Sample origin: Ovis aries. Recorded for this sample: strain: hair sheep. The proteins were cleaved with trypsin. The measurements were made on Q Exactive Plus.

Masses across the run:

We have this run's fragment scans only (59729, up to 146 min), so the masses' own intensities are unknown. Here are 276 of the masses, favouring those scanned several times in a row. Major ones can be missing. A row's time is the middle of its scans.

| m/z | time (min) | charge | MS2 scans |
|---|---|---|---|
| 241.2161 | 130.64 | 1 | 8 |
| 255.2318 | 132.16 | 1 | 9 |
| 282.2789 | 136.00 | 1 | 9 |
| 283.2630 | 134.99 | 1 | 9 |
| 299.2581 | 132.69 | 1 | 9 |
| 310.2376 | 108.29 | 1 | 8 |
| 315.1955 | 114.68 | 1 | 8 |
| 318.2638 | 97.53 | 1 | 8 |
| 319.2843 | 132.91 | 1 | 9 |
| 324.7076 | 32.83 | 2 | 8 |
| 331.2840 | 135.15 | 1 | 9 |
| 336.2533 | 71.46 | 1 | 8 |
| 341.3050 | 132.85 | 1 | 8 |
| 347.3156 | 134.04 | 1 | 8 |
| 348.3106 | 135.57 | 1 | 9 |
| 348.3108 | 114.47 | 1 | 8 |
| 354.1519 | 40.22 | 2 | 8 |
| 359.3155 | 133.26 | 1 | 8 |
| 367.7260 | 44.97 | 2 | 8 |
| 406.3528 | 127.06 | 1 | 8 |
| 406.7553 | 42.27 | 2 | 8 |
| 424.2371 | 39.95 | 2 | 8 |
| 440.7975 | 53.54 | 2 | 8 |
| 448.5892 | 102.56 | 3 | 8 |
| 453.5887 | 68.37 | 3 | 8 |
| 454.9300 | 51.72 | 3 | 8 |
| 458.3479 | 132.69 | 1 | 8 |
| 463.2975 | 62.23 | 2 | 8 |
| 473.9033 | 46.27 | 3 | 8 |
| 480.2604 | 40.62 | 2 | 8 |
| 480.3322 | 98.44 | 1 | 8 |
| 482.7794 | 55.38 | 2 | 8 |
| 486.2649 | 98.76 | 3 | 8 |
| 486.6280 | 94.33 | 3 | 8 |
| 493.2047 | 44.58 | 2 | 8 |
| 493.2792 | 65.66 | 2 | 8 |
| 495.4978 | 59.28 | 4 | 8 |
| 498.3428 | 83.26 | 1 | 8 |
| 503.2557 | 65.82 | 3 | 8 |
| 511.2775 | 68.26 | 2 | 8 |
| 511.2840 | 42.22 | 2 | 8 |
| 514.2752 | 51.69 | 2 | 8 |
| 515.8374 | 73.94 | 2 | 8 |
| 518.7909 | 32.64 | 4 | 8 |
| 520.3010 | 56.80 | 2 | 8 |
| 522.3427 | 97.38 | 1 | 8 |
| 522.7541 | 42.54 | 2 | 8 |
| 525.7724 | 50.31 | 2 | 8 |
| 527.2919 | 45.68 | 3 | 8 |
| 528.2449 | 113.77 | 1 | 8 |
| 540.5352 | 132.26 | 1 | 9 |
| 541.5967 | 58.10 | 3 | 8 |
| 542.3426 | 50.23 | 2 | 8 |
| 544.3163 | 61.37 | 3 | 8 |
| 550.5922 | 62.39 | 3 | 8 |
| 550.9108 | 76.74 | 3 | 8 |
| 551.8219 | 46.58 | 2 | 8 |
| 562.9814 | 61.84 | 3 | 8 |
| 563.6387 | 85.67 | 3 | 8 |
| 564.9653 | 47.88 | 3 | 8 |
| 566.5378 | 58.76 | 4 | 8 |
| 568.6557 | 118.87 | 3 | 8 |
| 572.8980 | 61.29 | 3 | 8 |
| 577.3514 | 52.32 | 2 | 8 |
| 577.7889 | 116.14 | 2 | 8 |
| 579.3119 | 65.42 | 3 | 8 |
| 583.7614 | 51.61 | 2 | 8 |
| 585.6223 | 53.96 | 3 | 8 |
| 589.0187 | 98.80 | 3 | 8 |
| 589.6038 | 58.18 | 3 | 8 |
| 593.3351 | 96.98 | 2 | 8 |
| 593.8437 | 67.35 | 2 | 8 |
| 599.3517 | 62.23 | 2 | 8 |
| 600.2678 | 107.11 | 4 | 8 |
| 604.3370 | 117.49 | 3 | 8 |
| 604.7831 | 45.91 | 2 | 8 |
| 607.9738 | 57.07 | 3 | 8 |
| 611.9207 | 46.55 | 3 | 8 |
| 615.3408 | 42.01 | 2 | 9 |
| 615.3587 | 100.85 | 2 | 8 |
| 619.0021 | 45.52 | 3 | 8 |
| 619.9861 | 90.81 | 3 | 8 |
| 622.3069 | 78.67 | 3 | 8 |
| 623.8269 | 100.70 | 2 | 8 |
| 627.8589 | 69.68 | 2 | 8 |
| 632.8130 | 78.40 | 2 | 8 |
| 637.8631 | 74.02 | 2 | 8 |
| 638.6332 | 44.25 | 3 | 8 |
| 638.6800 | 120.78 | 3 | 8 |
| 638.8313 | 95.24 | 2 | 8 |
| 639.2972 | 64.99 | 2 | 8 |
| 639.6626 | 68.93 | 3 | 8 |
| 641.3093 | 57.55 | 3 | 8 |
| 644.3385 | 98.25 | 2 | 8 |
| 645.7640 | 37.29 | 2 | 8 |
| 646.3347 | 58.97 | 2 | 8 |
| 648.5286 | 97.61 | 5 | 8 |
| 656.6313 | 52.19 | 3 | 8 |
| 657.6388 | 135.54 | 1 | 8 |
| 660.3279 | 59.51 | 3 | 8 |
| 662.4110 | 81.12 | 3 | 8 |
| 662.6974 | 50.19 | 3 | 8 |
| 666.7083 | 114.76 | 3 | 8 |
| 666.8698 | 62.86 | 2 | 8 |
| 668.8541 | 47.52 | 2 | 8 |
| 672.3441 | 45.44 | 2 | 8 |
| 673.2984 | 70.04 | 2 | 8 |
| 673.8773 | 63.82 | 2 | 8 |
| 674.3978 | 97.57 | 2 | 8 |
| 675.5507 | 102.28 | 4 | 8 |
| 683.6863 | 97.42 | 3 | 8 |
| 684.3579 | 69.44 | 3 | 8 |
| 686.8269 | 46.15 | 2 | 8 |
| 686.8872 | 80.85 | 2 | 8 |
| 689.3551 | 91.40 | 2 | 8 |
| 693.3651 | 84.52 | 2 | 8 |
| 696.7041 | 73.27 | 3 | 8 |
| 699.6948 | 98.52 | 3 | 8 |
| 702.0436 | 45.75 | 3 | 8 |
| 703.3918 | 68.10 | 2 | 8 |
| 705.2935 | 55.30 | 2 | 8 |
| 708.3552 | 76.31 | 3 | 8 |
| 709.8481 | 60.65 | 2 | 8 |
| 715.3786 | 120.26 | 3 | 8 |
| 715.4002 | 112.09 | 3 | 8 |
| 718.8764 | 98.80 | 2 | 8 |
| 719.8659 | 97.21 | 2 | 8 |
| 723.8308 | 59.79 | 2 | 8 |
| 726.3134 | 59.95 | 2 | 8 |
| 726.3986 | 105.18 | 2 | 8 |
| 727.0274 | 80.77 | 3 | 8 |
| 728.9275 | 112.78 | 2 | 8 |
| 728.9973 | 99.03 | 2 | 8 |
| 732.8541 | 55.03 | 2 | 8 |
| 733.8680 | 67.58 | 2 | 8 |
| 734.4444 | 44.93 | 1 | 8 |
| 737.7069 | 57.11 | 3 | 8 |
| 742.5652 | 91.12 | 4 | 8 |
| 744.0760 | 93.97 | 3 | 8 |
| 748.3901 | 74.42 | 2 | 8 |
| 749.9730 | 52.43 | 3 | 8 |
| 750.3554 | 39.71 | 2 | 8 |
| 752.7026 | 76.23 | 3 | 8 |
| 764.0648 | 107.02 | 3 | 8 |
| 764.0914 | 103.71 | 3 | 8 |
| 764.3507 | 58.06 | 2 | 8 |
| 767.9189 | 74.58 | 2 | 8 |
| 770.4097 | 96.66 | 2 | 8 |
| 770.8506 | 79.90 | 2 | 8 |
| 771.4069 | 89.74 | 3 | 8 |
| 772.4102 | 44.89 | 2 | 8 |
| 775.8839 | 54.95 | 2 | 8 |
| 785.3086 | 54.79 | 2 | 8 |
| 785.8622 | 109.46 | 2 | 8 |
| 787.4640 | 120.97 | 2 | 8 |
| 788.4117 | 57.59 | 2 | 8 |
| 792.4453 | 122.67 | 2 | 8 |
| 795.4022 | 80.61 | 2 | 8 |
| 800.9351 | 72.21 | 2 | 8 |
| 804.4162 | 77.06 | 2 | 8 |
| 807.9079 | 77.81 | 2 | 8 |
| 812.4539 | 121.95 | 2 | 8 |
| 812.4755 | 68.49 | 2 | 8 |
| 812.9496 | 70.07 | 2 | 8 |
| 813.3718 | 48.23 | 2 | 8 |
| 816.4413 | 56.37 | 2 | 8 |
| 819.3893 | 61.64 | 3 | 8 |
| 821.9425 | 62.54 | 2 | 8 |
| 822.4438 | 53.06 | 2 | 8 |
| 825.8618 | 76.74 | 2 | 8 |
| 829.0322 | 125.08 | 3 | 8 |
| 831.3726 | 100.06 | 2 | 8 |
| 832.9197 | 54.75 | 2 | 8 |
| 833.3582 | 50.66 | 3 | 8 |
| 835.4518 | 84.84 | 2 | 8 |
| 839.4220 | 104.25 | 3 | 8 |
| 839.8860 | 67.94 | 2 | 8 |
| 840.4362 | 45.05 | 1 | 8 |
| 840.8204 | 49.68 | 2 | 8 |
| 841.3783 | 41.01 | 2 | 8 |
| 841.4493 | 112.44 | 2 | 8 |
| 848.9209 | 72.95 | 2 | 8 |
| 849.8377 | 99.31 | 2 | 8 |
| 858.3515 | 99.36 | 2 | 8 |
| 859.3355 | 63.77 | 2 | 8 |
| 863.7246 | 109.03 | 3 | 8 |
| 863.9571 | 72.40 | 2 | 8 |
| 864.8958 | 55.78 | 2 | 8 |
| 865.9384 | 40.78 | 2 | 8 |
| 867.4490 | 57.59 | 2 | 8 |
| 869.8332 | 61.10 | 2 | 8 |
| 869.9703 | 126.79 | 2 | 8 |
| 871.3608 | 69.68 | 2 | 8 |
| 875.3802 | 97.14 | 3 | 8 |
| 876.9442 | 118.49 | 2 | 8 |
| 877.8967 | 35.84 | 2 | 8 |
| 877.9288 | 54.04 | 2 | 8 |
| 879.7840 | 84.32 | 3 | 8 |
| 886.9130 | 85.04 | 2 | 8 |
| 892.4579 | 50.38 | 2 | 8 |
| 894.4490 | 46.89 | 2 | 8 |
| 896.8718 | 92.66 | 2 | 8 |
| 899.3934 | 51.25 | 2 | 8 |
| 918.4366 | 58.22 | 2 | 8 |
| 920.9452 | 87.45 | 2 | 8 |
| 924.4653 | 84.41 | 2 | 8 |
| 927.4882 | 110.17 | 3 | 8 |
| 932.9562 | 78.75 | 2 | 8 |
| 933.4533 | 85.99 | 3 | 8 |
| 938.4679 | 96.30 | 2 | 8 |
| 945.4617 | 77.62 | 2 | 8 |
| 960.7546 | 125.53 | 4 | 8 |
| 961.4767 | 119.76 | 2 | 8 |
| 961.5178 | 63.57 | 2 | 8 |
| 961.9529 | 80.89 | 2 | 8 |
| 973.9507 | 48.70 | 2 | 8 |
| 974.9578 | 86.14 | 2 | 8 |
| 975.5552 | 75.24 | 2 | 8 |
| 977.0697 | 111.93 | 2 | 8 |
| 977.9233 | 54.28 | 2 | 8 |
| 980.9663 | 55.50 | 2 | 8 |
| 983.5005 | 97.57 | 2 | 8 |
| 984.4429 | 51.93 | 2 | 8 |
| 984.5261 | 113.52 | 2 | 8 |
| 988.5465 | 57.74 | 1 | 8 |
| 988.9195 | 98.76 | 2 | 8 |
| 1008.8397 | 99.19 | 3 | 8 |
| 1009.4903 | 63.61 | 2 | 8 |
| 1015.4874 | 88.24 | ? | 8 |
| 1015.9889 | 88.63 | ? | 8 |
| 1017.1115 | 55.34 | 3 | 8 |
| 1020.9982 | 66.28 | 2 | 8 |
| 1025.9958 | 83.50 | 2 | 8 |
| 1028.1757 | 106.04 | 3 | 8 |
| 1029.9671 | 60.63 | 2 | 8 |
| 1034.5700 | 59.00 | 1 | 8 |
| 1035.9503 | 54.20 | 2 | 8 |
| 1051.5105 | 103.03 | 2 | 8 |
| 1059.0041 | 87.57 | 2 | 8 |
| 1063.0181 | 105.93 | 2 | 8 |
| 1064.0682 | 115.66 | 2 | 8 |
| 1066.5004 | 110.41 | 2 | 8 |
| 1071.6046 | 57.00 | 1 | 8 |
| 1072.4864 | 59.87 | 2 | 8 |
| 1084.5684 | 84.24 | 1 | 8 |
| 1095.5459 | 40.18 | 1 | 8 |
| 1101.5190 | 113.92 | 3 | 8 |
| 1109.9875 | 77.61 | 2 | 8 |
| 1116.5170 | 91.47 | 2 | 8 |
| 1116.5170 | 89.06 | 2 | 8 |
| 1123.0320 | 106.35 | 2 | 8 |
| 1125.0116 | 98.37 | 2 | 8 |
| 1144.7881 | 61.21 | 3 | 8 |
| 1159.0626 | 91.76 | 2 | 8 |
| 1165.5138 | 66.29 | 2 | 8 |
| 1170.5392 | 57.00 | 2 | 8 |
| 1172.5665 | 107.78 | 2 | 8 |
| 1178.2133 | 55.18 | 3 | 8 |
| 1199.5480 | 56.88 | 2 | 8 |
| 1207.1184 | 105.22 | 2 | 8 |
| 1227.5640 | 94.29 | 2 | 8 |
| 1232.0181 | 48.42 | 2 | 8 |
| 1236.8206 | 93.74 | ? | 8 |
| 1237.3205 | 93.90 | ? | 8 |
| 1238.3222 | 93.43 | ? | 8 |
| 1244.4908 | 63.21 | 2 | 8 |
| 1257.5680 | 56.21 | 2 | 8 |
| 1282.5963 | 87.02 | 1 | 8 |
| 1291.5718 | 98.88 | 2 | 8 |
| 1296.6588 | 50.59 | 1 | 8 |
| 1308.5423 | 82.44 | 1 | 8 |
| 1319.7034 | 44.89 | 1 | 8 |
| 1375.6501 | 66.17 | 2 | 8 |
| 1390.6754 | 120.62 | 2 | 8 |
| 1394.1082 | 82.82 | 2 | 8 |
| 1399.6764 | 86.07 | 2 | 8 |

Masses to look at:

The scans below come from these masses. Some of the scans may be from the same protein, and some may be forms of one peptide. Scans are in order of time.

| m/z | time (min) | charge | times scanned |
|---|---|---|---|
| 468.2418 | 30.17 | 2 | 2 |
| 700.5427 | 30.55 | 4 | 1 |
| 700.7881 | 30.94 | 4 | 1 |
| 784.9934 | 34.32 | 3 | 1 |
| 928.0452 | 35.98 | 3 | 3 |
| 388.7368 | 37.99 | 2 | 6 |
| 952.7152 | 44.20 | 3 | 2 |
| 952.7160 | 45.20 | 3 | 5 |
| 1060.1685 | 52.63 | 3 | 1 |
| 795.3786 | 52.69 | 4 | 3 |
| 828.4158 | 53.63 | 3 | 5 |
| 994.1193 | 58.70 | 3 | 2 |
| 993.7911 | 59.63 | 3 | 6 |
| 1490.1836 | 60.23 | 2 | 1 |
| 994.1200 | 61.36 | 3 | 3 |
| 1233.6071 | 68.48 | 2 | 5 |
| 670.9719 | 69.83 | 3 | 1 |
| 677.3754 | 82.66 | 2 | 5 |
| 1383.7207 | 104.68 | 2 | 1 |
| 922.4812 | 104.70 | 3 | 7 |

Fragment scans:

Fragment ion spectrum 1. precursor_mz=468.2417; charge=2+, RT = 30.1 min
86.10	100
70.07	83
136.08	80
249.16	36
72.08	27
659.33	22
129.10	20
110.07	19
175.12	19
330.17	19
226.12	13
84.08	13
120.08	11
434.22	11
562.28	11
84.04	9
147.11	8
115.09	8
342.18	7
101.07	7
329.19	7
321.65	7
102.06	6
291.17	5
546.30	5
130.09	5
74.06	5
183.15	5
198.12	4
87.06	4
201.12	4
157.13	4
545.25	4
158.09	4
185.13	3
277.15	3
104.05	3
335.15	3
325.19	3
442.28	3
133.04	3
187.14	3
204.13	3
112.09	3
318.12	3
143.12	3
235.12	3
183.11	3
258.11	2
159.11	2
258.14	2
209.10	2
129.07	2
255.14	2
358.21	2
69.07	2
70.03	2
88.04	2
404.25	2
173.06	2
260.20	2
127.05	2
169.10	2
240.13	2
Annotated peaks:
y1	175.12
y2	335.15
y3	434.22
y4	562.28
y5	659.33
y5(2+)	330.17
b2	277.15
y1-NH3	158.09
y2-NH3	318.12
y4-NH3	545.25
y5-NH3(2+)	321.65
a2	249.16
internal PQ-CO	198.12
internal PQ	226.12
internal PQV	325.19
immonium P	70.07
immonium V	72.08
immonium Q-NH3	84.04
immonium L/I	86.10
immonium Q	101.07
immonium R-NH3	112.09
immonium C(cam)	133.04
immonium Y	136.08
Suggested sequence: LYPQVC(cam)R
Chance of being right: 98%
Competing matches: none found

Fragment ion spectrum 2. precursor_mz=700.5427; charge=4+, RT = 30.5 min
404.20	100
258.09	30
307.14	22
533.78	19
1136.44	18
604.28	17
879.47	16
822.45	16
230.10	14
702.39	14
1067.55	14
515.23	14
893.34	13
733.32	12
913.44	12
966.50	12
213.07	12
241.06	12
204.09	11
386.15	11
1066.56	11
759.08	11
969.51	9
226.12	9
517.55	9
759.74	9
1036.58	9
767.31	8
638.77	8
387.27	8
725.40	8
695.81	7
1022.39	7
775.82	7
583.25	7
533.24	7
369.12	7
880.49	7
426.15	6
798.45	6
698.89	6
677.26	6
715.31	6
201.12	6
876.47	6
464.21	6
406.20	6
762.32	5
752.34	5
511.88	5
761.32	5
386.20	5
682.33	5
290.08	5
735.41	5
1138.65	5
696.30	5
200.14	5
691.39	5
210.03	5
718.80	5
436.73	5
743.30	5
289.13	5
Annotated peaks:
y2	307.14
y3	404.20
y4	533.24
y5	604.28
y6	733.32
y7	893.34
y8	1022.39
y9	1136.44
b2	258.09
b3	386.15
b12(2+)	718.80
b13(2+)	775.82
b13(3+)	517.55
y2-H2O	289.13
y4-H2O	515.23
y6-H2O	715.31
b3-NH3	369.12
b4-NH3	426.15
b7-H2O	743.30
b13-NH3(2+)	767.31
a2	230.10
p-NH3(4+)	696.30
internal PQ	226.12
internal EC(cam)	290.08
Suggested sequence: C(cam)PQGFNGIHC(cam)QHNINEC(cam)EAEPC(cam)K
Chance of being right: 99%
Competing matches: none found

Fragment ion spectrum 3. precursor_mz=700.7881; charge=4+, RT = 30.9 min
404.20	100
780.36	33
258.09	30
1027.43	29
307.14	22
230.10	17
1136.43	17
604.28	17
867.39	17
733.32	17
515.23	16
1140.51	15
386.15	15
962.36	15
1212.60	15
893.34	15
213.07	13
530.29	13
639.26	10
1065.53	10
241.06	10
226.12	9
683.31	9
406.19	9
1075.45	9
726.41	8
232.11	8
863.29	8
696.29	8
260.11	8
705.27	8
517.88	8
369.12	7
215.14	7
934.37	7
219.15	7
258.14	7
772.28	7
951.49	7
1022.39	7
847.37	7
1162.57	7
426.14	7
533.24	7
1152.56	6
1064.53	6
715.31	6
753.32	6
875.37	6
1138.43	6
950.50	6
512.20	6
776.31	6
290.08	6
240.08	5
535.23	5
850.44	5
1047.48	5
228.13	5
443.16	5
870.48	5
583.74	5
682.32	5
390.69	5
Compared with scan 2, the neutral mass is about 0.98 Da heavier. Shared peaks include scan 2's y2, y3, y4, y5, y6, y7, y8 and y9. Moved by the same mass, divided by the ion's charge: scan 2's b13(2+) to 776.31, b13(3+) to 517.88.
Annotated peaks:
y2	307.14
y3	404.20
y4	533.24
y5	604.28
y6	733.32
y7	893.34
y8	1022.39
y9	1136.43
b2	258.09
b3	386.15
b4	443.16
b6	705.27
b8	875.37
b13(2+)	776.31
b13(3+)	517.88
y4-H2O	515.23
y6-H2O	715.31
b2-H2O	240.08
b3-NH3	369.12
b4-NH3	426.14
a2	230.10
internal PQ	226.12
internal NI	228.13
internal EC(cam)	290.08
Suggested sequence: C(cam)PQGFN(deam)GIHC(cam)QHNINEC(cam)EAEPC(cam)K
Chance of being right: 95%
Competing matches: none found

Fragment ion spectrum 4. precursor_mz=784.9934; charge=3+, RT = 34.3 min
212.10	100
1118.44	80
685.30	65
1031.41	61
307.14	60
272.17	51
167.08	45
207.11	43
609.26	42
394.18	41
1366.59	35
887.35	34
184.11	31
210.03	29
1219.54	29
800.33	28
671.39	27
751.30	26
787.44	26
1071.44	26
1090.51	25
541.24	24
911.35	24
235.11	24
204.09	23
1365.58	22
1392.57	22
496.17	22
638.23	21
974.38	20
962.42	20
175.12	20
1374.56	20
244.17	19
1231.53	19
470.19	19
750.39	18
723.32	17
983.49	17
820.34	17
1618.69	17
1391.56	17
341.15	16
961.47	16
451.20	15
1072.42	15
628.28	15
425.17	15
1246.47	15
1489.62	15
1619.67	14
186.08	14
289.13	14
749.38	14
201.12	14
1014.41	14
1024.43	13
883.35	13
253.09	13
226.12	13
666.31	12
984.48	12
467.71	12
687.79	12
Annotated peaks:
y2	307.14
y3	394.18
y4	541.24
y5	628.28
y6	685.30
y7	800.33
y8	887.35
y9	974.38
y10	1031.41
y11	1118.44
y12	1231.53
y13	1391.56
y16	1618.69
y20(2+)	1071.44
b2	212.10
b8(2+)	425.17
b9	962.42
y2-H2O	289.13
b11-H2O(2+)	609.26
a2	184.11
internal LS	201.12
internal SF-CO	207.11
internal SF	235.11
internal PC(cam)EHGG	638.23
y13 13C	1392.57
Suggested sequence: PNPC(cam)EHGGIC(cam)LSGSSDGSFSC(cam)K
Chance of being right: 99%
Competing matches: none found

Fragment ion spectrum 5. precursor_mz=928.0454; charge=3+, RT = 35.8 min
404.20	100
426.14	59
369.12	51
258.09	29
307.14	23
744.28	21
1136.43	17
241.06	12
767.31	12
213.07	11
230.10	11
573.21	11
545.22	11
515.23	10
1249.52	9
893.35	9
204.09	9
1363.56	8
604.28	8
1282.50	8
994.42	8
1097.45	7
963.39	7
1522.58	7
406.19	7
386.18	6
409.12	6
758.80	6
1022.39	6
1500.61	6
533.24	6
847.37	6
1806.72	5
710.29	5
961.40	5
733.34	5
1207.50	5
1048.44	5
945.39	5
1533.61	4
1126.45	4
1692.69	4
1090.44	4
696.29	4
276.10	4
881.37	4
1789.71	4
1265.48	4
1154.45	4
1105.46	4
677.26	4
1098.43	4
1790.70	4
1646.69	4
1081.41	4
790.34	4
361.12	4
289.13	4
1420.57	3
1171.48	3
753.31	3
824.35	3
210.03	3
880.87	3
Compared with scan 2, the neutral mass is about 17.03 Da lighter. Shared peaks include that scan's b2, y2, y3, y4, y5, y7, y8 and y9. Shifted by that mass, divided by the ion's charge: that scan's b3 to 369.12, b12(2+) to 710.29, b13(2+) to 767.31.
Annotated peaks:
y2	307.14
y3	404.20
y4	533.24
y5	604.28
y7	893.35
y8	1022.39
y9	1136.43
y10	1249.52
y11	1363.56
y12	1500.61
y15(2+)	963.39
y17(2+)	1048.44
y18(2+)	1105.46
y20(2+)	1207.50
b2	258.09
b3	369.12
b4	426.14
b5	573.21
b7	744.28
b9	994.42
b10	1154.45
b11	1282.50
b12(2+)	710.29
b13	1533.61
b13(2+)	767.31
b14	1646.69
b15(2+)	880.87
b16(2+)	945.39
y2-H2O	289.13
y3-H2O	386.18
y4-H2O	515.23
b4-NH3	409.12
b11-NH3	1265.48
b13-NH3(2+)	758.80
b18-NH3(2+)	1081.41
a2	230.10
a5	545.22
a10	1126.45
internal C(cam)EA	361.12
Suggested sequence: C(cam)PQ(-nh3)GFNGIHC(cam)QHNINEC(cam)EAEPC(cam)K
Chance of being right: 75%
Competing matches: none of these 25%

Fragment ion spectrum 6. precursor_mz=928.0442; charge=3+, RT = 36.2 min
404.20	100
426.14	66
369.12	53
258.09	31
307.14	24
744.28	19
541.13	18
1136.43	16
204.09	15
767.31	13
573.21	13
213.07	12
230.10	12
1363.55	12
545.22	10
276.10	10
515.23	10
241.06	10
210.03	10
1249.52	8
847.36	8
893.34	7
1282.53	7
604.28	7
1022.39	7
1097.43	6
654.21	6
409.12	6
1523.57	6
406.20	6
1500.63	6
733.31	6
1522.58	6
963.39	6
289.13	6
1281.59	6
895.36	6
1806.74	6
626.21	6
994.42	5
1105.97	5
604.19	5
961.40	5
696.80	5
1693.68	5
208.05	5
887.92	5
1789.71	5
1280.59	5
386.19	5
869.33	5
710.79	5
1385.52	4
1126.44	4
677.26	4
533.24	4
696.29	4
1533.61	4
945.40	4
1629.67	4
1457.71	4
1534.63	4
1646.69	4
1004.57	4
Compared with scan 2, the neutral mass is about 17.03 Da lighter. The peaks in common include scan 2's y2, y3, y4, y5, y6, y7, y8 and y9. Shifted by that mass, divided by the ion's charge: that scan's b3 to 369.12, b13(2+) to 767.31.
Annotated peaks:
y2	307.14
y3	404.20
y4	533.24
y5	604.28
y6	733.31
y7	893.34
y8	1022.39
y9	1136.43
y10	1249.52
y11	1363.55
y12	1500.63
y15(2+)	963.39
b2	258.09
b3	369.12
b4	426.14
b5	573.21
b7	744.28
b9	994.42
b13	1533.61
b13(2+)	767.31
b14	1646.69
b16(2+)	945.40
y2-H2O	289.13
y3-H2O	386.19
y4-H2O	515.23
b4-NH3	409.12
b14-NH3	1629.67
a2	230.10
a5	545.22
Suggested sequence: C(cam)PQ(-nh3)GFNGIHC(cam)QHNINEC(cam)EAEPC(cam)K
Chance of being right: 75%
Competing matches: none of these 25%

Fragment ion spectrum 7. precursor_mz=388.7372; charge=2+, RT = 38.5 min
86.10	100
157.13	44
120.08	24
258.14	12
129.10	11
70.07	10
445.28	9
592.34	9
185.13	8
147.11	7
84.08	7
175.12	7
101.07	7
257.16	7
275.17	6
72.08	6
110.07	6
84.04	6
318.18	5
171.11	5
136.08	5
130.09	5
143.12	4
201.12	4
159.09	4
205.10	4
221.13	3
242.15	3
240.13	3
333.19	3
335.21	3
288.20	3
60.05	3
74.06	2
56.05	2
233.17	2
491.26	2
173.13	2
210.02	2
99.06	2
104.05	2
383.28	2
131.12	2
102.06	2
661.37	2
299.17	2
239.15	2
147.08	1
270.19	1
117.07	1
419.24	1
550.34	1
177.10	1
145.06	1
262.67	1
Annotated peaks:
y1	147.11
y2	275.17
y4	445.28
y5	592.34
b2	185.13
y1-H2O	129.10
y1-NH3	130.09
y2-H2O	257.16
y2-NH3	258.14
a2	157.13
internal GL-CO	143.12
internal GL	171.11
internal FG-CO	177.10
internal FG	205.10
internal LQ	242.15
internal GLQ	299.17
internal LFG	318.18
immonium Q-NH3	84.04
immonium K-NH3	84.08
immonium L/I	86.10
immonium Q	101.07
immonium F	120.08
Suggested sequence: ALFGLQK
Chance of being right: 90%
Competing matches: none found

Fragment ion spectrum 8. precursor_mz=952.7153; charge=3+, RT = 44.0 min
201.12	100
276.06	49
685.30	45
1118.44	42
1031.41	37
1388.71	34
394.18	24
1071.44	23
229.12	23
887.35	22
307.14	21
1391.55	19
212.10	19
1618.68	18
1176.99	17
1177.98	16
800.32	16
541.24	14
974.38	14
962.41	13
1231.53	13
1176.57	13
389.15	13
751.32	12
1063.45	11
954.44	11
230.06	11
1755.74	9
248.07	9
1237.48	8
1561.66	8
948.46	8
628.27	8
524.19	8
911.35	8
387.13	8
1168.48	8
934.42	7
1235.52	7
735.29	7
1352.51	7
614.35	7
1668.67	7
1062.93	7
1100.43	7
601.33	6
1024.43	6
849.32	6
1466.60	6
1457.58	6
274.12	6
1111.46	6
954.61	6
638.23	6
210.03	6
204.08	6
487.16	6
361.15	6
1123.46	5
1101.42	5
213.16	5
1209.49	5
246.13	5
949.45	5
Relative to scan 4, the neutral mass is about 503.17 Da heavier. The peaks in common include scan 4's y8, y9, y10, y11, y12, y13, y16 and y20(2+).
Annotated peaks:
y2	307.14
y3	394.18
y4	541.24
y5	628.27
y6	685.30
y7	800.32
y8	887.35
y9	974.38
y10	1031.41
y11	1118.44
y12	1231.53
y13	1391.55
y15	1561.66
y16	1618.68
y17	1755.74
y20(2+)	1071.44
y22(2+)	1176.99
b2	229.12
b3	389.15
b12	1352.51
y11-H2O	1100.43
y20-NH3(2+)	1062.93
y22-NH3(2+)	1168.48
a2	201.12
a3	361.15
internal PN	212.10
internal SC(cam)-H2O	230.06
internal IC(cam)-CO	246.13
internal SC(cam)	248.07
internal IC(cam)	274.12
internal C(cam)D	276.06
internal PC(cam)E	387.13
internal C(cam)DPN	487.16
internal PC(cam)EH	524.19
internal PC(cam)EHGG	638.23
internal PNPC(cam)EH	735.29
Suggested sequence: DIC(cam)DPNPC(cam)EHGGIC(cam)LSGSSDGSFSC(cam)K
Chance of being right: 99%
Competing matches: none found

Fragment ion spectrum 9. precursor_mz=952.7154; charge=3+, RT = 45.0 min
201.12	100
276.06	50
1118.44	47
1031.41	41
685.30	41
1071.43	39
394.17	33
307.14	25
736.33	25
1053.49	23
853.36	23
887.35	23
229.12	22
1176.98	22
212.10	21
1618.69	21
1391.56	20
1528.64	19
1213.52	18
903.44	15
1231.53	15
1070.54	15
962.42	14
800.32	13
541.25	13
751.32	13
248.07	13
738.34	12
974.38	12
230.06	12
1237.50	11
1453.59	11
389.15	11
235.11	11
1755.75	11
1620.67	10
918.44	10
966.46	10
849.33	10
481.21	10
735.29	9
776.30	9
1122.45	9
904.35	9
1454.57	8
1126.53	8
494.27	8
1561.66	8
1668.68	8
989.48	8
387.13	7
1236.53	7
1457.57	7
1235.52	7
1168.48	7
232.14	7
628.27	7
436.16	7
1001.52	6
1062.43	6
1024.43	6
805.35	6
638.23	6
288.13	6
Same precursor as scan 8. The peaks in common include that scan's y11, y12, y13, y15, y16, y17, y20(2+) and y22(2+).
Annotated peaks:
y2	307.14
y3	394.17
y4	541.25
y5	628.27
y6	685.30
y7	800.32
y8	887.35
y9	974.38
y10	1031.41
y11	1118.44
y12	1231.53
y13	1391.56
y15	1561.66
y16	1618.69
y17	1755.75
y20(2+)	1071.43
y22(2+)	1176.98
b2	229.12
b3	389.15
y12-H2O	1213.52
y20-H2O(2+)	1062.43
y22-NH3(2+)	1168.48
b16-H2O(2+)	904.35
a2	201.12
internal PN	212.10
internal SC(cam)-H2O	230.06
internal SF	235.11
internal SC(cam)	248.07
internal C(cam)D	276.06
internal PC(cam)E	387.13
internal PC(cam)EHGG	638.23
internal PNPC(cam)EH	735.29
Suggested sequence: DIC(cam)DPNPC(cam)EHGGIC(cam)LSGSSDGSFSC(cam)K
Chance of being right: 99%
Competing matches: none found

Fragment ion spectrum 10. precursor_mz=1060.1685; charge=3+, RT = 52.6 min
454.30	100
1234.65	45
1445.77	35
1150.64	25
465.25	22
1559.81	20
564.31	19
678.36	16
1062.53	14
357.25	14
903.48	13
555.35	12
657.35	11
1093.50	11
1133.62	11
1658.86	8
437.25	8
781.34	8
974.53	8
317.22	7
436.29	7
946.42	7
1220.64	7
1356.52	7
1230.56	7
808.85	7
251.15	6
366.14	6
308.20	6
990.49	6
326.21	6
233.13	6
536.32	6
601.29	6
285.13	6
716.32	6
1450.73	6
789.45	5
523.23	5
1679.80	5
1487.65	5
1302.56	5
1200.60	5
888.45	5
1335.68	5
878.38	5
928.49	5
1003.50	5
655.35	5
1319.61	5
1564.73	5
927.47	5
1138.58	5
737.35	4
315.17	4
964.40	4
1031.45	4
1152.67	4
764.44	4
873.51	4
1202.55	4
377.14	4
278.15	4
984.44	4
Annotated peaks:
y3	357.25
y4	454.30
y5	555.35
y7	789.45
y9	974.53
y11	1234.65
b6	601.29
b7	716.32
b10	1093.50
b11	1230.56
y4-H2O	436.29
internal PPI	308.20
Suggested sequence: AKGTNEDMVFHGNVDNNTPYANSFTPPIK
Chance of being right: 90%
Competing matches: none found

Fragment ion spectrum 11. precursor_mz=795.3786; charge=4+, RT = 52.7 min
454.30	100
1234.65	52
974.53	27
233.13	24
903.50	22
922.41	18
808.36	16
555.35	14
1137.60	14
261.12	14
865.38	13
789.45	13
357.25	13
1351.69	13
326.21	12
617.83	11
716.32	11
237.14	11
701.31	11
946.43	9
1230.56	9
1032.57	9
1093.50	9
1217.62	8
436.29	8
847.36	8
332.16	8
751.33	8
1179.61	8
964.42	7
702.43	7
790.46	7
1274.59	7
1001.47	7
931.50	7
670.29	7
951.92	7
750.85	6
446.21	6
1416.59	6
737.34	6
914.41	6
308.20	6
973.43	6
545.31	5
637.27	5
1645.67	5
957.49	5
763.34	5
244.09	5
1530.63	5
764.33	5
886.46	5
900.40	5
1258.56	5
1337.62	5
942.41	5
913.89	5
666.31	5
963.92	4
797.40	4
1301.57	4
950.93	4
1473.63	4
Same neutral mass as scan 10, at another charge and at about the same time. Shared peaks include that scan's b10, b11, y3, y4, y5, y7, y9 and y11.
Annotated peaks:
y3	357.25
y4	454.30
y5	555.35
y6	702.43
y7	789.45
y8	903.50
y9	974.53
y10	1137.60
y11	1234.65
y11(2+)	617.83
b7	716.32
b8	847.36
b9	946.43
b10	1093.50
b11	1230.56
b13(2+)	701.31
b14(2+)	750.85
b15(2+)	808.36
b16(2+)	865.38
b17(2+)	922.41
y4-H2O	436.29
y8-NH3	886.46
y9-NH3	957.49
y11-NH3	1217.62
b17-NH3(2+)	913.89
b18-H2O(2+)	963.92
b18-NH3(2+)	964.42
internal PY-CO	233.13
internal NE	244.09
internal PY	261.12
internal PPI	308.20
internal PYA	332.16
internal PYAN	446.21
Suggested sequence: AKGTNEDMVFHGNVDNNTPYANSFTPPIK
Chance of being right: 99%
Competing matches: none found

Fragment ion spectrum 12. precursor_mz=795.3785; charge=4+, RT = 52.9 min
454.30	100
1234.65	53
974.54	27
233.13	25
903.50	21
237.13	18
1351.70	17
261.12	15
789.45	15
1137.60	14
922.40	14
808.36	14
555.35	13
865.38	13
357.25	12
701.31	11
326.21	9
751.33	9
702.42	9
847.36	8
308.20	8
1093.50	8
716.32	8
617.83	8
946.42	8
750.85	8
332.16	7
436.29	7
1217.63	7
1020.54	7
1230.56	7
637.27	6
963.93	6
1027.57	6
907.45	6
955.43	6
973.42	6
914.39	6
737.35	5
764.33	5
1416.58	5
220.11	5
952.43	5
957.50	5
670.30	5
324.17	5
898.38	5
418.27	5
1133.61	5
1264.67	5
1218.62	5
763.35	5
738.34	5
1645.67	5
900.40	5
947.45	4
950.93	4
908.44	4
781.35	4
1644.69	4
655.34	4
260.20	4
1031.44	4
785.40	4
Same precursor as scan 11 and at about the same time. Shared peaks include scan 11's y5, y6, y7, y8, y9, y10, y11 and y11(2+).
Annotated peaks:
y2	260.20
y3	357.25
y4	454.30
y5	555.35
y6	702.42
y7	789.45
y8	903.50
y9	974.54
y10	1137.60
y11	1234.65
y11(2+)	617.83
b7	716.32
b8	847.36
b9	946.42
b10	1093.50
b11	1230.56
b13(2+)	701.31
b14(2+)	750.85
b15(2+)	808.36
b16(2+)	865.38
b17(2+)	922.40
y4-H2O	436.29
y9-NH3	957.50
y11-NH3	1217.63
b18-H2O(2+)	963.93
internal PY-CO	233.13
internal PY	261.12
internal PPI	308.20
internal PYA	332.16
Suggested sequence: AKGTNEDMVFHGNVDNNTPYANSFTPPIK
Chance of being right: 99%
Competing matches: none found
Apparently also in the isolation window: VHSMIIC(cam)LTDGTLK, 2+, precursor 794.42. Ions: b2 237.13, b3 324.17, y4 418.27, y8 907.45, y9 1020.54, y11 1264.67, y12 1351.70

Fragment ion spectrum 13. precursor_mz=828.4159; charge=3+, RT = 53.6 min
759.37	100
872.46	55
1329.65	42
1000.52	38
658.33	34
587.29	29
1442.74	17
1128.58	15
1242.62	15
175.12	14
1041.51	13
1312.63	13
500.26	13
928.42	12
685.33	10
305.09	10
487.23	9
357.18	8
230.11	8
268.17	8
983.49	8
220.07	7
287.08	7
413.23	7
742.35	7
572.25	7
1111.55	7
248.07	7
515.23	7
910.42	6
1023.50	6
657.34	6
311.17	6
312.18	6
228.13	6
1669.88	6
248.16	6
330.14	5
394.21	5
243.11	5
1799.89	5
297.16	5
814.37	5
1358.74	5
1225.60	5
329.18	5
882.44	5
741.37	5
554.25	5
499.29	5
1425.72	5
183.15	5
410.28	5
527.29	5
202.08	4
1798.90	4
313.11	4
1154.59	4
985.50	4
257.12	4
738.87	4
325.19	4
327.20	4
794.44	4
Annotated peaks:
y1	175.12
y2	312.18
y3	413.23
y4	500.26
y5	587.29
y6	658.33
y7	759.37
y8	872.46
y9	1000.52
y10	1128.58
y11	1242.62
y12	1329.65
y13	1442.74
y17	1798.90
b2	248.07
b3	305.09
b5	515.23
b6	572.25
b7	685.33
b8	814.37
b10	928.42
b11	1041.51
b12	1154.59
y7-H2O	741.37
y7-NH3	742.35
y9-NH3	983.49
y10-NH3	1111.55
y11-NH3	1225.60
y12-NH3	1312.63
y13-NH3	1425.72
b3-H2O	287.08
b10-H2O	910.42
b11-H2O	1023.50
a2	220.07
a5	487.23
a7	657.34
internal SN	202.08
internal GGI	228.13
internal NQ	243.11
internal QQ	257.12
internal GPL	268.17
internal GPLG	325.19
internal SNQ	330.14
internal GIEG	357.18
y17 13C	1799.89
Suggested sequence: C(cam)SGPLGIEGGIISNQQITASSTHR
Chance of being right: 99%
Competing matches: none found

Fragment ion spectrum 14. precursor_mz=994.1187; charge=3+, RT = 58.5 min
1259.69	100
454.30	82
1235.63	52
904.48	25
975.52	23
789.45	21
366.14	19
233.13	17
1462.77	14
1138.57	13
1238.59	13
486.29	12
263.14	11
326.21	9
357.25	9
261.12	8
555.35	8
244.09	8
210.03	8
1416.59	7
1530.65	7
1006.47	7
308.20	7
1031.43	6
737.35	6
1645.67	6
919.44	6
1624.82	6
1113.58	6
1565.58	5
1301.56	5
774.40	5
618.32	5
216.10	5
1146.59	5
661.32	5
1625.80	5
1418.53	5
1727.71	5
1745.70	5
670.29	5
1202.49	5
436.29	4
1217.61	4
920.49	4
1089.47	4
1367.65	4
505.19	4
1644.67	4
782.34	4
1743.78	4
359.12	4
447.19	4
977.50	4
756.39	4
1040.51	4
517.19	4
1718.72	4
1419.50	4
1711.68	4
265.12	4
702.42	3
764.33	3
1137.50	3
Compared with scan 10, the neutral mass is about 198.15 Da lighter. Recurring here: scan 10's y3, y4, y5 and y7.
Annotated peaks:
y3	357.25
y4	454.30
y5	555.35
y6	702.42
y7	789.45
y8	904.48
y9	975.52
y10	1138.57
y11	1235.63
y11(2+)	618.32
b5	517.19
b9	1031.43
b11	1202.49
b12	1301.56
b13	1416.59
b14	1530.65
b15	1644.67
b16	1745.70
y4-H2O	436.29
y11-H2O	1217.61
b16-H2O	1727.71
internal TN	216.10
internal PY-CO	233.13
internal NE	244.09
internal PY	261.12
internal PPI	308.20
internal NED	359.12
internal PYAN(deam)	447.19
b15 13C	1645.67
Suggested sequence: GTNEDMVFHGNVDNNTPYAN(deam)SFTPPIK
Chance of being right: 99%
Competing matches: none found

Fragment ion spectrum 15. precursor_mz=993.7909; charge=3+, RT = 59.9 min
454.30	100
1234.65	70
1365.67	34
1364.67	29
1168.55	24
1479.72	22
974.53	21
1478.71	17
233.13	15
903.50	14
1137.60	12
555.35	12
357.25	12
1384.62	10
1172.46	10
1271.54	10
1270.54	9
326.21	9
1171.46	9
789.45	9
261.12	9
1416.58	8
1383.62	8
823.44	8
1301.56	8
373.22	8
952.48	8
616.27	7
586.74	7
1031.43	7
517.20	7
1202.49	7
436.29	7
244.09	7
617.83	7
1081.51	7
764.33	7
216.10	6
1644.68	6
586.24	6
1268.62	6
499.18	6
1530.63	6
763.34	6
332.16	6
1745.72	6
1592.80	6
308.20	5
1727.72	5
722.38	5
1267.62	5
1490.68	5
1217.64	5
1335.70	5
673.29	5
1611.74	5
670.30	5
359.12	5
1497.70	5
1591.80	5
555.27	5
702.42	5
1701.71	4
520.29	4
Relative to scan 14, this peptide measures about 0.98 Da lighter. Recurring here: scan 14's b14, b15, b16, y3, y4, y5, y6 and y7. Shifted by that mass, divided by the ion's charge: that scan's y8 to 903.50, y9 to 974.53, y10 to 1137.60, y11 to 1234.65, y11(2+) to 617.83.
Annotated peaks:
y3	357.25
y4	454.30
y5	555.35
y6	702.42
y7	789.45
y8	903.50
y9	974.53
y10	1137.60
y11	1234.65
y11(2+)	617.83
y12	1335.70
b9	1031.43
b11	1202.49
b12	1301.56
b13	1416.58
b14	1530.63
b15	1644.68
b16	1745.72
y4-H2O	436.29
b5-H2O	499.18
b16-H2O	1727.72
internal TN	216.10
internal PY-CO	233.13
internal NE	244.09
internal PY	261.12
internal PPI	308.20
internal PYA	332.16
internal NED	359.12
Suggested sequence: GTNEDMVFHGNVDNNTPYANSFTPPIK
Chance of being right: 99%
Competing matches: none found

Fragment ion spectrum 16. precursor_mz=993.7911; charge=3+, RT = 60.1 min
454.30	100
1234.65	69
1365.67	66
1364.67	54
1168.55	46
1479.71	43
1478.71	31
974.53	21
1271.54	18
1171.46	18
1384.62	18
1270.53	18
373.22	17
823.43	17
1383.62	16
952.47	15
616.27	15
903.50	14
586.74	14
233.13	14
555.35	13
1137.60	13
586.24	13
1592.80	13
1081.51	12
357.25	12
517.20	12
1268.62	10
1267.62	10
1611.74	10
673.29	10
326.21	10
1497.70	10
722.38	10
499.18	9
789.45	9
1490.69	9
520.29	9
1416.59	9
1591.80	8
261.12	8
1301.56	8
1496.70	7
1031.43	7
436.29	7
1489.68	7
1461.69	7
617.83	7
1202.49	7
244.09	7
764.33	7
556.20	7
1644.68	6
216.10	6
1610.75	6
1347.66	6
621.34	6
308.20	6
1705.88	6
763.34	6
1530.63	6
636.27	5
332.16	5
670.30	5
Same precursor as scan 15 and at about the same time. The peaks in common include that scan's y4, y5, y7, y8, y9, y10, y11 and y11(2+).
Annotated peaks:
y3	357.25
y4	454.30
y5	555.35
y7	789.45
y8	903.50
y9	974.53
y10	1137.60
y11	1234.65
y11(2+)	617.83
b9	1031.43
b11	1202.49
b12	1301.56
b13	1416.59
b14	1530.63
b15	1644.68
y4-H2O	436.29
b5-H2O	499.18
internal PPI	308.20
internal PYA	332.16
Suggested sequence: GTNEDMVFHGNVDNNTPYANSFTPPIK
Chance of being right: 99%
Competing matches: none found

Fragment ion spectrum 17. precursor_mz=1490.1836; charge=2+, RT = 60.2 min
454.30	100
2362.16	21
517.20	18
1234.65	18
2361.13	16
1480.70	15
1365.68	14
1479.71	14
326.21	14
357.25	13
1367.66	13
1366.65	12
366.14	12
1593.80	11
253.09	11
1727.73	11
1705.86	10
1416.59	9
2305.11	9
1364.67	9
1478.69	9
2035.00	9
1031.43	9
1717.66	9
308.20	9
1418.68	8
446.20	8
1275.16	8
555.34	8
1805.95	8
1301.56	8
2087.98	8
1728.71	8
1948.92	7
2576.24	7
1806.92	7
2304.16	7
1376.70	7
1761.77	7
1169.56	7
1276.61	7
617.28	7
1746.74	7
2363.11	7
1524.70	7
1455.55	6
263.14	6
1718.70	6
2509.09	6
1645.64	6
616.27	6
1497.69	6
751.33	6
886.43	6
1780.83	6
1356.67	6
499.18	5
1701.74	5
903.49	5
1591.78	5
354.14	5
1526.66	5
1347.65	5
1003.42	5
The same neutral mass as scan 16, in a different charge state and at about the same time. Shared peaks include that scan's b9, b12, b13, y3, y4, y5, y8 and y11.
Annotated peaks:
y3	357.25
y4	454.30
y5	555.34
y8	903.49
y11	1234.65
y18	1948.92
b9	1031.43
b12	1301.56
b13	1416.59
b18(2+)	1003.42
b5-H2O	499.18
b16-H2O	1727.73
b16-NH3	1728.71
internal PPI	308.20
internal PYAN	446.20
Suggested sequence: GTNEDMVFHGNVDNNTPYANSFTPPIK
Chance of being right: 90%
Competing matches: none found

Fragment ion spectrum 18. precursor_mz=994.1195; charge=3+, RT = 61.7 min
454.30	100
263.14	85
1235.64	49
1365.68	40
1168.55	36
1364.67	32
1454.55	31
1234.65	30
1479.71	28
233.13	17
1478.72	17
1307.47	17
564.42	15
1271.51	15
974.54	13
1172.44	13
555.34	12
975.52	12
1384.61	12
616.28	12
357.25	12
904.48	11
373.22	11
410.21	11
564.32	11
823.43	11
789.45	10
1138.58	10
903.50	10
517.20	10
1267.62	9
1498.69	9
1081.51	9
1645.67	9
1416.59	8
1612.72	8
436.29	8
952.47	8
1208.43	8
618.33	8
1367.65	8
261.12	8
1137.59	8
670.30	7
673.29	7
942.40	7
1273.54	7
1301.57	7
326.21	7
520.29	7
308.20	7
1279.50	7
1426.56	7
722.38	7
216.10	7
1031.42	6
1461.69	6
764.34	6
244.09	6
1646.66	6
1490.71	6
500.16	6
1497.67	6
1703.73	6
Same precursor as scan 14, but 3 min later. Shared peaks include scan 14's y4, y5, y7, y8, y9, y10, y11 and y11(2+).
Annotated peaks:
y3	357.25
y4	454.30
y5	555.34
y7	789.45
y8	904.48
y9	975.52
y10	1138.58
y11	1235.64
y11(2+)	618.33
b5	517.20
b9	1031.42
b12	1301.57
b13	1416.59
b5-NH3	500.16
internal PPI	308.20
Suggested sequence: GTNEDMVFHGNVDNNTPYAN(deam)SFTPPIK
Chance of being right: 80%
Competing matches: none of these 20%

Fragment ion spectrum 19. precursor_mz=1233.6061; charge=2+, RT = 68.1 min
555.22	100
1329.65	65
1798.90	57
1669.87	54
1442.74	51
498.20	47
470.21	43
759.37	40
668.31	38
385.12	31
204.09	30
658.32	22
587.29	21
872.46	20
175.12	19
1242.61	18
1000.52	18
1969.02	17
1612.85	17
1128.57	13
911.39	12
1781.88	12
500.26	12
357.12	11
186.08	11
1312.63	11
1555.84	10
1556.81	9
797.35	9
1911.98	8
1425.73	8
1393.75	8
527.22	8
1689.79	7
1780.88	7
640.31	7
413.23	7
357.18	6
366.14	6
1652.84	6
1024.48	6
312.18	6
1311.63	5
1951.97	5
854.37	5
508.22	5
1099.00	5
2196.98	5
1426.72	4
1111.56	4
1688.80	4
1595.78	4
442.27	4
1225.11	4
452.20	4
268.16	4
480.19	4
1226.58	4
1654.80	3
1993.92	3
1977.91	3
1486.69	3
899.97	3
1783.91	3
Relative to scan 13, this peptide measures about 17.03 Da lighter. Recurring here: that scan's y7, y8, y9, y10, y11, y12, y13 and y17. Shifted by that mass: scan 13's b5 to 498.20, b6 to 555.22, b7 to 668.31, b8 to 797.35, b10 to 911.39.
Annotated peaks:
y1	175.12
y2	312.18
y3	413.23
y4	500.26
y5	587.29
y6	658.32
y7	759.37
y8	872.46
y9	1000.52
y10	1128.57
y11	1242.61
y12	1329.65
y13	1442.74
y15	1612.85
y16	1669.87
y17	1798.90
y17(2+)	899.97
y18	1911.98
y19	1969.02
b4	385.12
b5	498.20
b6	555.22
b7	668.31
b8	797.35
b9	854.37
b10	911.39
b11	1024.48
y6-H2O	640.31
y10-NH3	1111.56
y12-H2O	1311.63
y12-NH3	1312.63
y16-NH3	1652.84
y17-H2O	1780.88
y17-NH3	1781.88
y19-NH3	1951.97
b5-H2O	480.19
a4	357.12
a5	470.21
p-NH3(2+)	1225.11
internal GPL	268.16
internal GIEG	357.18
Suggested sequence: C(pyrocam)SGPLGIEGGIISNQQITASSTHR
Chance of being right: 70%
Competing matches: none of these 30%

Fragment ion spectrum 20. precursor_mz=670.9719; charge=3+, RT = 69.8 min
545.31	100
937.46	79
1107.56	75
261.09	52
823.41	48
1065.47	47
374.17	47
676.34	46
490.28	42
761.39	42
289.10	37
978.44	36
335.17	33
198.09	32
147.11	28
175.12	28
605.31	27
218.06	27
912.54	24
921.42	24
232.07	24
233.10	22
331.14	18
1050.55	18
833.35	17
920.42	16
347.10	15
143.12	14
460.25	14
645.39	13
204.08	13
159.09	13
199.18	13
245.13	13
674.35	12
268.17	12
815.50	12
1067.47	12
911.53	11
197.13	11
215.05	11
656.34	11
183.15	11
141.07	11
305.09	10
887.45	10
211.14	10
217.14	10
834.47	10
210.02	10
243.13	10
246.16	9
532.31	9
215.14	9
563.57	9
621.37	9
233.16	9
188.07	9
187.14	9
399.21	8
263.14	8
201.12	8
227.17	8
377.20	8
Annotated peaks:
y1	147.11
y3	335.17
y5	545.31
y6	674.35
y7	761.39
y8	921.42
y9	978.44
y10	1065.47
b2	261.09
b3	374.17
b7	833.35
y6-H2O	656.34
a2	233.10
internal PLG	268.17
internal SGC(cam)	305.09
internal LGC(cam)	331.14
internal GC(cam)E	347.10
internal PLGM	399.21
Suggested sequence: MELLGC(cam)ELSGC(cam)SEPLGMK
Chance of being right: 99%
Competing matches: none found

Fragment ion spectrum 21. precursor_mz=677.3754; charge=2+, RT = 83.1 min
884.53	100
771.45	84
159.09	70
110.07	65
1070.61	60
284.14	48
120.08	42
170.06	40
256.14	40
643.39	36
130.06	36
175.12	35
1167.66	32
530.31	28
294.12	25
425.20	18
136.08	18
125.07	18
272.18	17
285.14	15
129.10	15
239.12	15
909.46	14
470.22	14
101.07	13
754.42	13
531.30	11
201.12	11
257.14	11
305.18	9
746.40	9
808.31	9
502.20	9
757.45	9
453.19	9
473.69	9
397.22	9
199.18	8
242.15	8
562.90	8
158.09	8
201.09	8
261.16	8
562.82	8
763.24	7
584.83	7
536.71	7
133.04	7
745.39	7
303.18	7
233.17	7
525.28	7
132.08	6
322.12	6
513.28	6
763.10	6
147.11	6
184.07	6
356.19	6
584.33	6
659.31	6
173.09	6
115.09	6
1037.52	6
Annotated peaks:
y1	175.12
y2	303.18
y4	530.31
y5	643.39
y6	771.45
y7	884.53
y8	1070.61
y9	1167.66
y9(2+)	584.33
b2	284.14
b3	470.22
y1-NH3	158.09
y4-NH3	513.28
y6-NH3	754.42
a2	256.14
internal IQ	242.15
internal QIN	356.19
internal PWI	397.22
internal PWIQ	525.28
immonium Q	101.07
immonium W	159.09
y9(2+) 13C	584.83
Suggested sequence: WPWIQINLQR
Chance of being right: 99%
Competing matches: none found

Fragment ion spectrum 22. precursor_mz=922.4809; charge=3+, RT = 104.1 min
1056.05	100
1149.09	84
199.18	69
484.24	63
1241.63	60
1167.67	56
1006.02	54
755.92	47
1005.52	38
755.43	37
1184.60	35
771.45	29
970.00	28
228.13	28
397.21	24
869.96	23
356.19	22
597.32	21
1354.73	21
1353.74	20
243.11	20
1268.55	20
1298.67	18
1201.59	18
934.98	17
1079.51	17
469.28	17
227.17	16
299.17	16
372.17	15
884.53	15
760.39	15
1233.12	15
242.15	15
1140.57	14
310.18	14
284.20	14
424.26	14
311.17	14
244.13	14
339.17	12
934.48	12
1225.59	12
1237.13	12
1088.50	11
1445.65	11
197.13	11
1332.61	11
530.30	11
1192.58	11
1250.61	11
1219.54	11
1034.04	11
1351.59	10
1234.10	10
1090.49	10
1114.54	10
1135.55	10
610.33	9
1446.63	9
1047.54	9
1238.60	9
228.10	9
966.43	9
Compared with scan 21, this peptide measures about 1411.68 Da heavier. Recurring here: that scan's y4, y6, y7 and y9.
Annotated peaks:
y4	530.30
y6	771.45
y7	884.53
y9	1167.67
y10	1353.74
y11(2+)	755.43
y13(2+)	869.96
y14(2+)	934.48
y15(2+)	970.00
y16(2+)	1005.52
y17(2+)	1056.05
y18(2+)	1149.09
y19(2+)	1184.60
y20(2+)	1241.63
b3	284.20
b5	469.28
y17-NH3(2+)	1047.54
y18-NH3(2+)	1140.57
y20-NH3(2+)	1233.12
b12-H2O	1238.60
internal LI-CO	199.18
internal LI	227.17
internal IN	228.13
internal IQ	242.15
internal TAA	244.13
internal INA	299.17
internal QIN	356.19
internal NAW	372.17
y11(2+) 13C	755.92
y14(2+) 13C	934.98
y16(2+) 13C	1006.02
y10 13C	1354.73
Suggested sequence: GLINAWTAAENDRWPWIQINLQR
Chance of being right: 99%
Competing matches: none found

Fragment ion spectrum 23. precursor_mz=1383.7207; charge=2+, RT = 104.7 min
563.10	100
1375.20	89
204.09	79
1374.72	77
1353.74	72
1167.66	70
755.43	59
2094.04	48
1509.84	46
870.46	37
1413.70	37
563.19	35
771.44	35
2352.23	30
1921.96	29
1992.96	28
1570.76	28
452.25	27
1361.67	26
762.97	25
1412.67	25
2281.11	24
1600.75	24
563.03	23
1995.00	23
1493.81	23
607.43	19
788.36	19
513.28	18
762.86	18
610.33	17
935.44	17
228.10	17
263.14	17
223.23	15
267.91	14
Annotated peaks:
y6	771.44
y9	1167.66
y10	1353.74
y11	1509.84
y11(2+)	755.43
b13	1412.67
b17	1995.00
y4-NH3	513.28
y15-NH3	1921.96
y17-NH3	2094.04
b5-NH3	452.25
Suggested sequence: GLINAWTAAENDRWPWIQINLQR via the M+1 peak
Chance of being right: 60%
Competing matches: none of these 40%

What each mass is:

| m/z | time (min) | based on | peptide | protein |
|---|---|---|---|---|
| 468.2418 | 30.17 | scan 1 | LYPQVC(cam)R | EDIL3 |
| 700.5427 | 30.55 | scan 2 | C(cam)PQGFNGIHC(cam)QHNINEC(cam)EAEPC(cam)K | EDIL3 |
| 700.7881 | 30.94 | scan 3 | C(cam)PQGFN(deam)GIHC(cam)QHNINEC(cam)EAEPC(cam)K | EDIL3 |
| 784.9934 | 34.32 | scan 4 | PNPC(cam)EHGGIC(cam)LSGSSDGSFSC(cam)K | EDIL3 |
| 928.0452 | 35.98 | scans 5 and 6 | C(cam)PQ(-nh3)GFNGIHC(cam)QHNINEC(cam)EAEPC(cam)K (uncertain) | EDIL3, if the peptide is right |
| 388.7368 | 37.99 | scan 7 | ALFGLQK | EDIL3 |
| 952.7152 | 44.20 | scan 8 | DIC(cam)DPNPC(cam)EHGGIC(cam)LSGSSDGSFSC(cam)K | EDIL3 |
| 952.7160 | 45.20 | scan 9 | DIC(cam)DPNPC(cam)EHGGIC(cam)LSGSSDGSFSC(cam)K | EDIL3 |
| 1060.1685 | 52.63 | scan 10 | AKGTNEDMVFHGNVDNNTPYANSFTPPIK | EDIL3 |
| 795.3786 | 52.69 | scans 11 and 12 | AKGTNEDMVFHGNVDNNTPYANSFTPPIK | EDIL3 |
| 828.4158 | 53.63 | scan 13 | C(cam)SGPLGIEGGIISNQQITASSTHR | EDIL3 |
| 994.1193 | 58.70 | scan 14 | GTNEDMVFHGNVDNNTPYAN(deam)SFTPPIK | EDIL3 |
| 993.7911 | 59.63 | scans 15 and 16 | GTNEDMVFHGNVDNNTPYANSFTPPIK | EDIL3 |
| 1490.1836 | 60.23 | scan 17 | GTNEDMVFHGNVDNNTPYANSFTPPIK | EDIL3 |
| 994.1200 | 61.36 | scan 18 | GTNEDMVFHGNVDNNTPYAN(deam)SFTPPIK (uncertain) | EDIL3, if the peptide is right |
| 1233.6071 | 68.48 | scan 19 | C(pyrocam)SGPLGIEGGIISNQQITASSTHR (uncertain) | EDIL3, if the peptide is right |
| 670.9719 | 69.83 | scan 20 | MELLGC(cam)ELSGC(cam)SEPLGMK | EDIL3 |
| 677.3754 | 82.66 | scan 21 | WPWIQINLQR | EDIL3 |
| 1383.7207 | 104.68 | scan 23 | GLINAWTAAENDRWPWIQINLQR via the M+1 peak (uncertain) | EDIL3, if the peptide is right |
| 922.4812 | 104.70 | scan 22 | GLINAWTAAENDRWPWIQINLQR | EDIL3 |

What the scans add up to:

- Scans 1, 2, 3, 4, 7, 8, 9, 10, 11, 12, 13, 14, 15, 16, 17, 20, 21 and 22: 11 peptides of EGF like repeats and discoidin domains 3 (EDIL3, A0AC11CAJ0). These scans cover residues 24-49, 107-129, 158-188, 200-222, 262-290, 296-302 and 309-326 of its 480 residues. Scans 5, 6, 18, 19 and 23 may belong here too.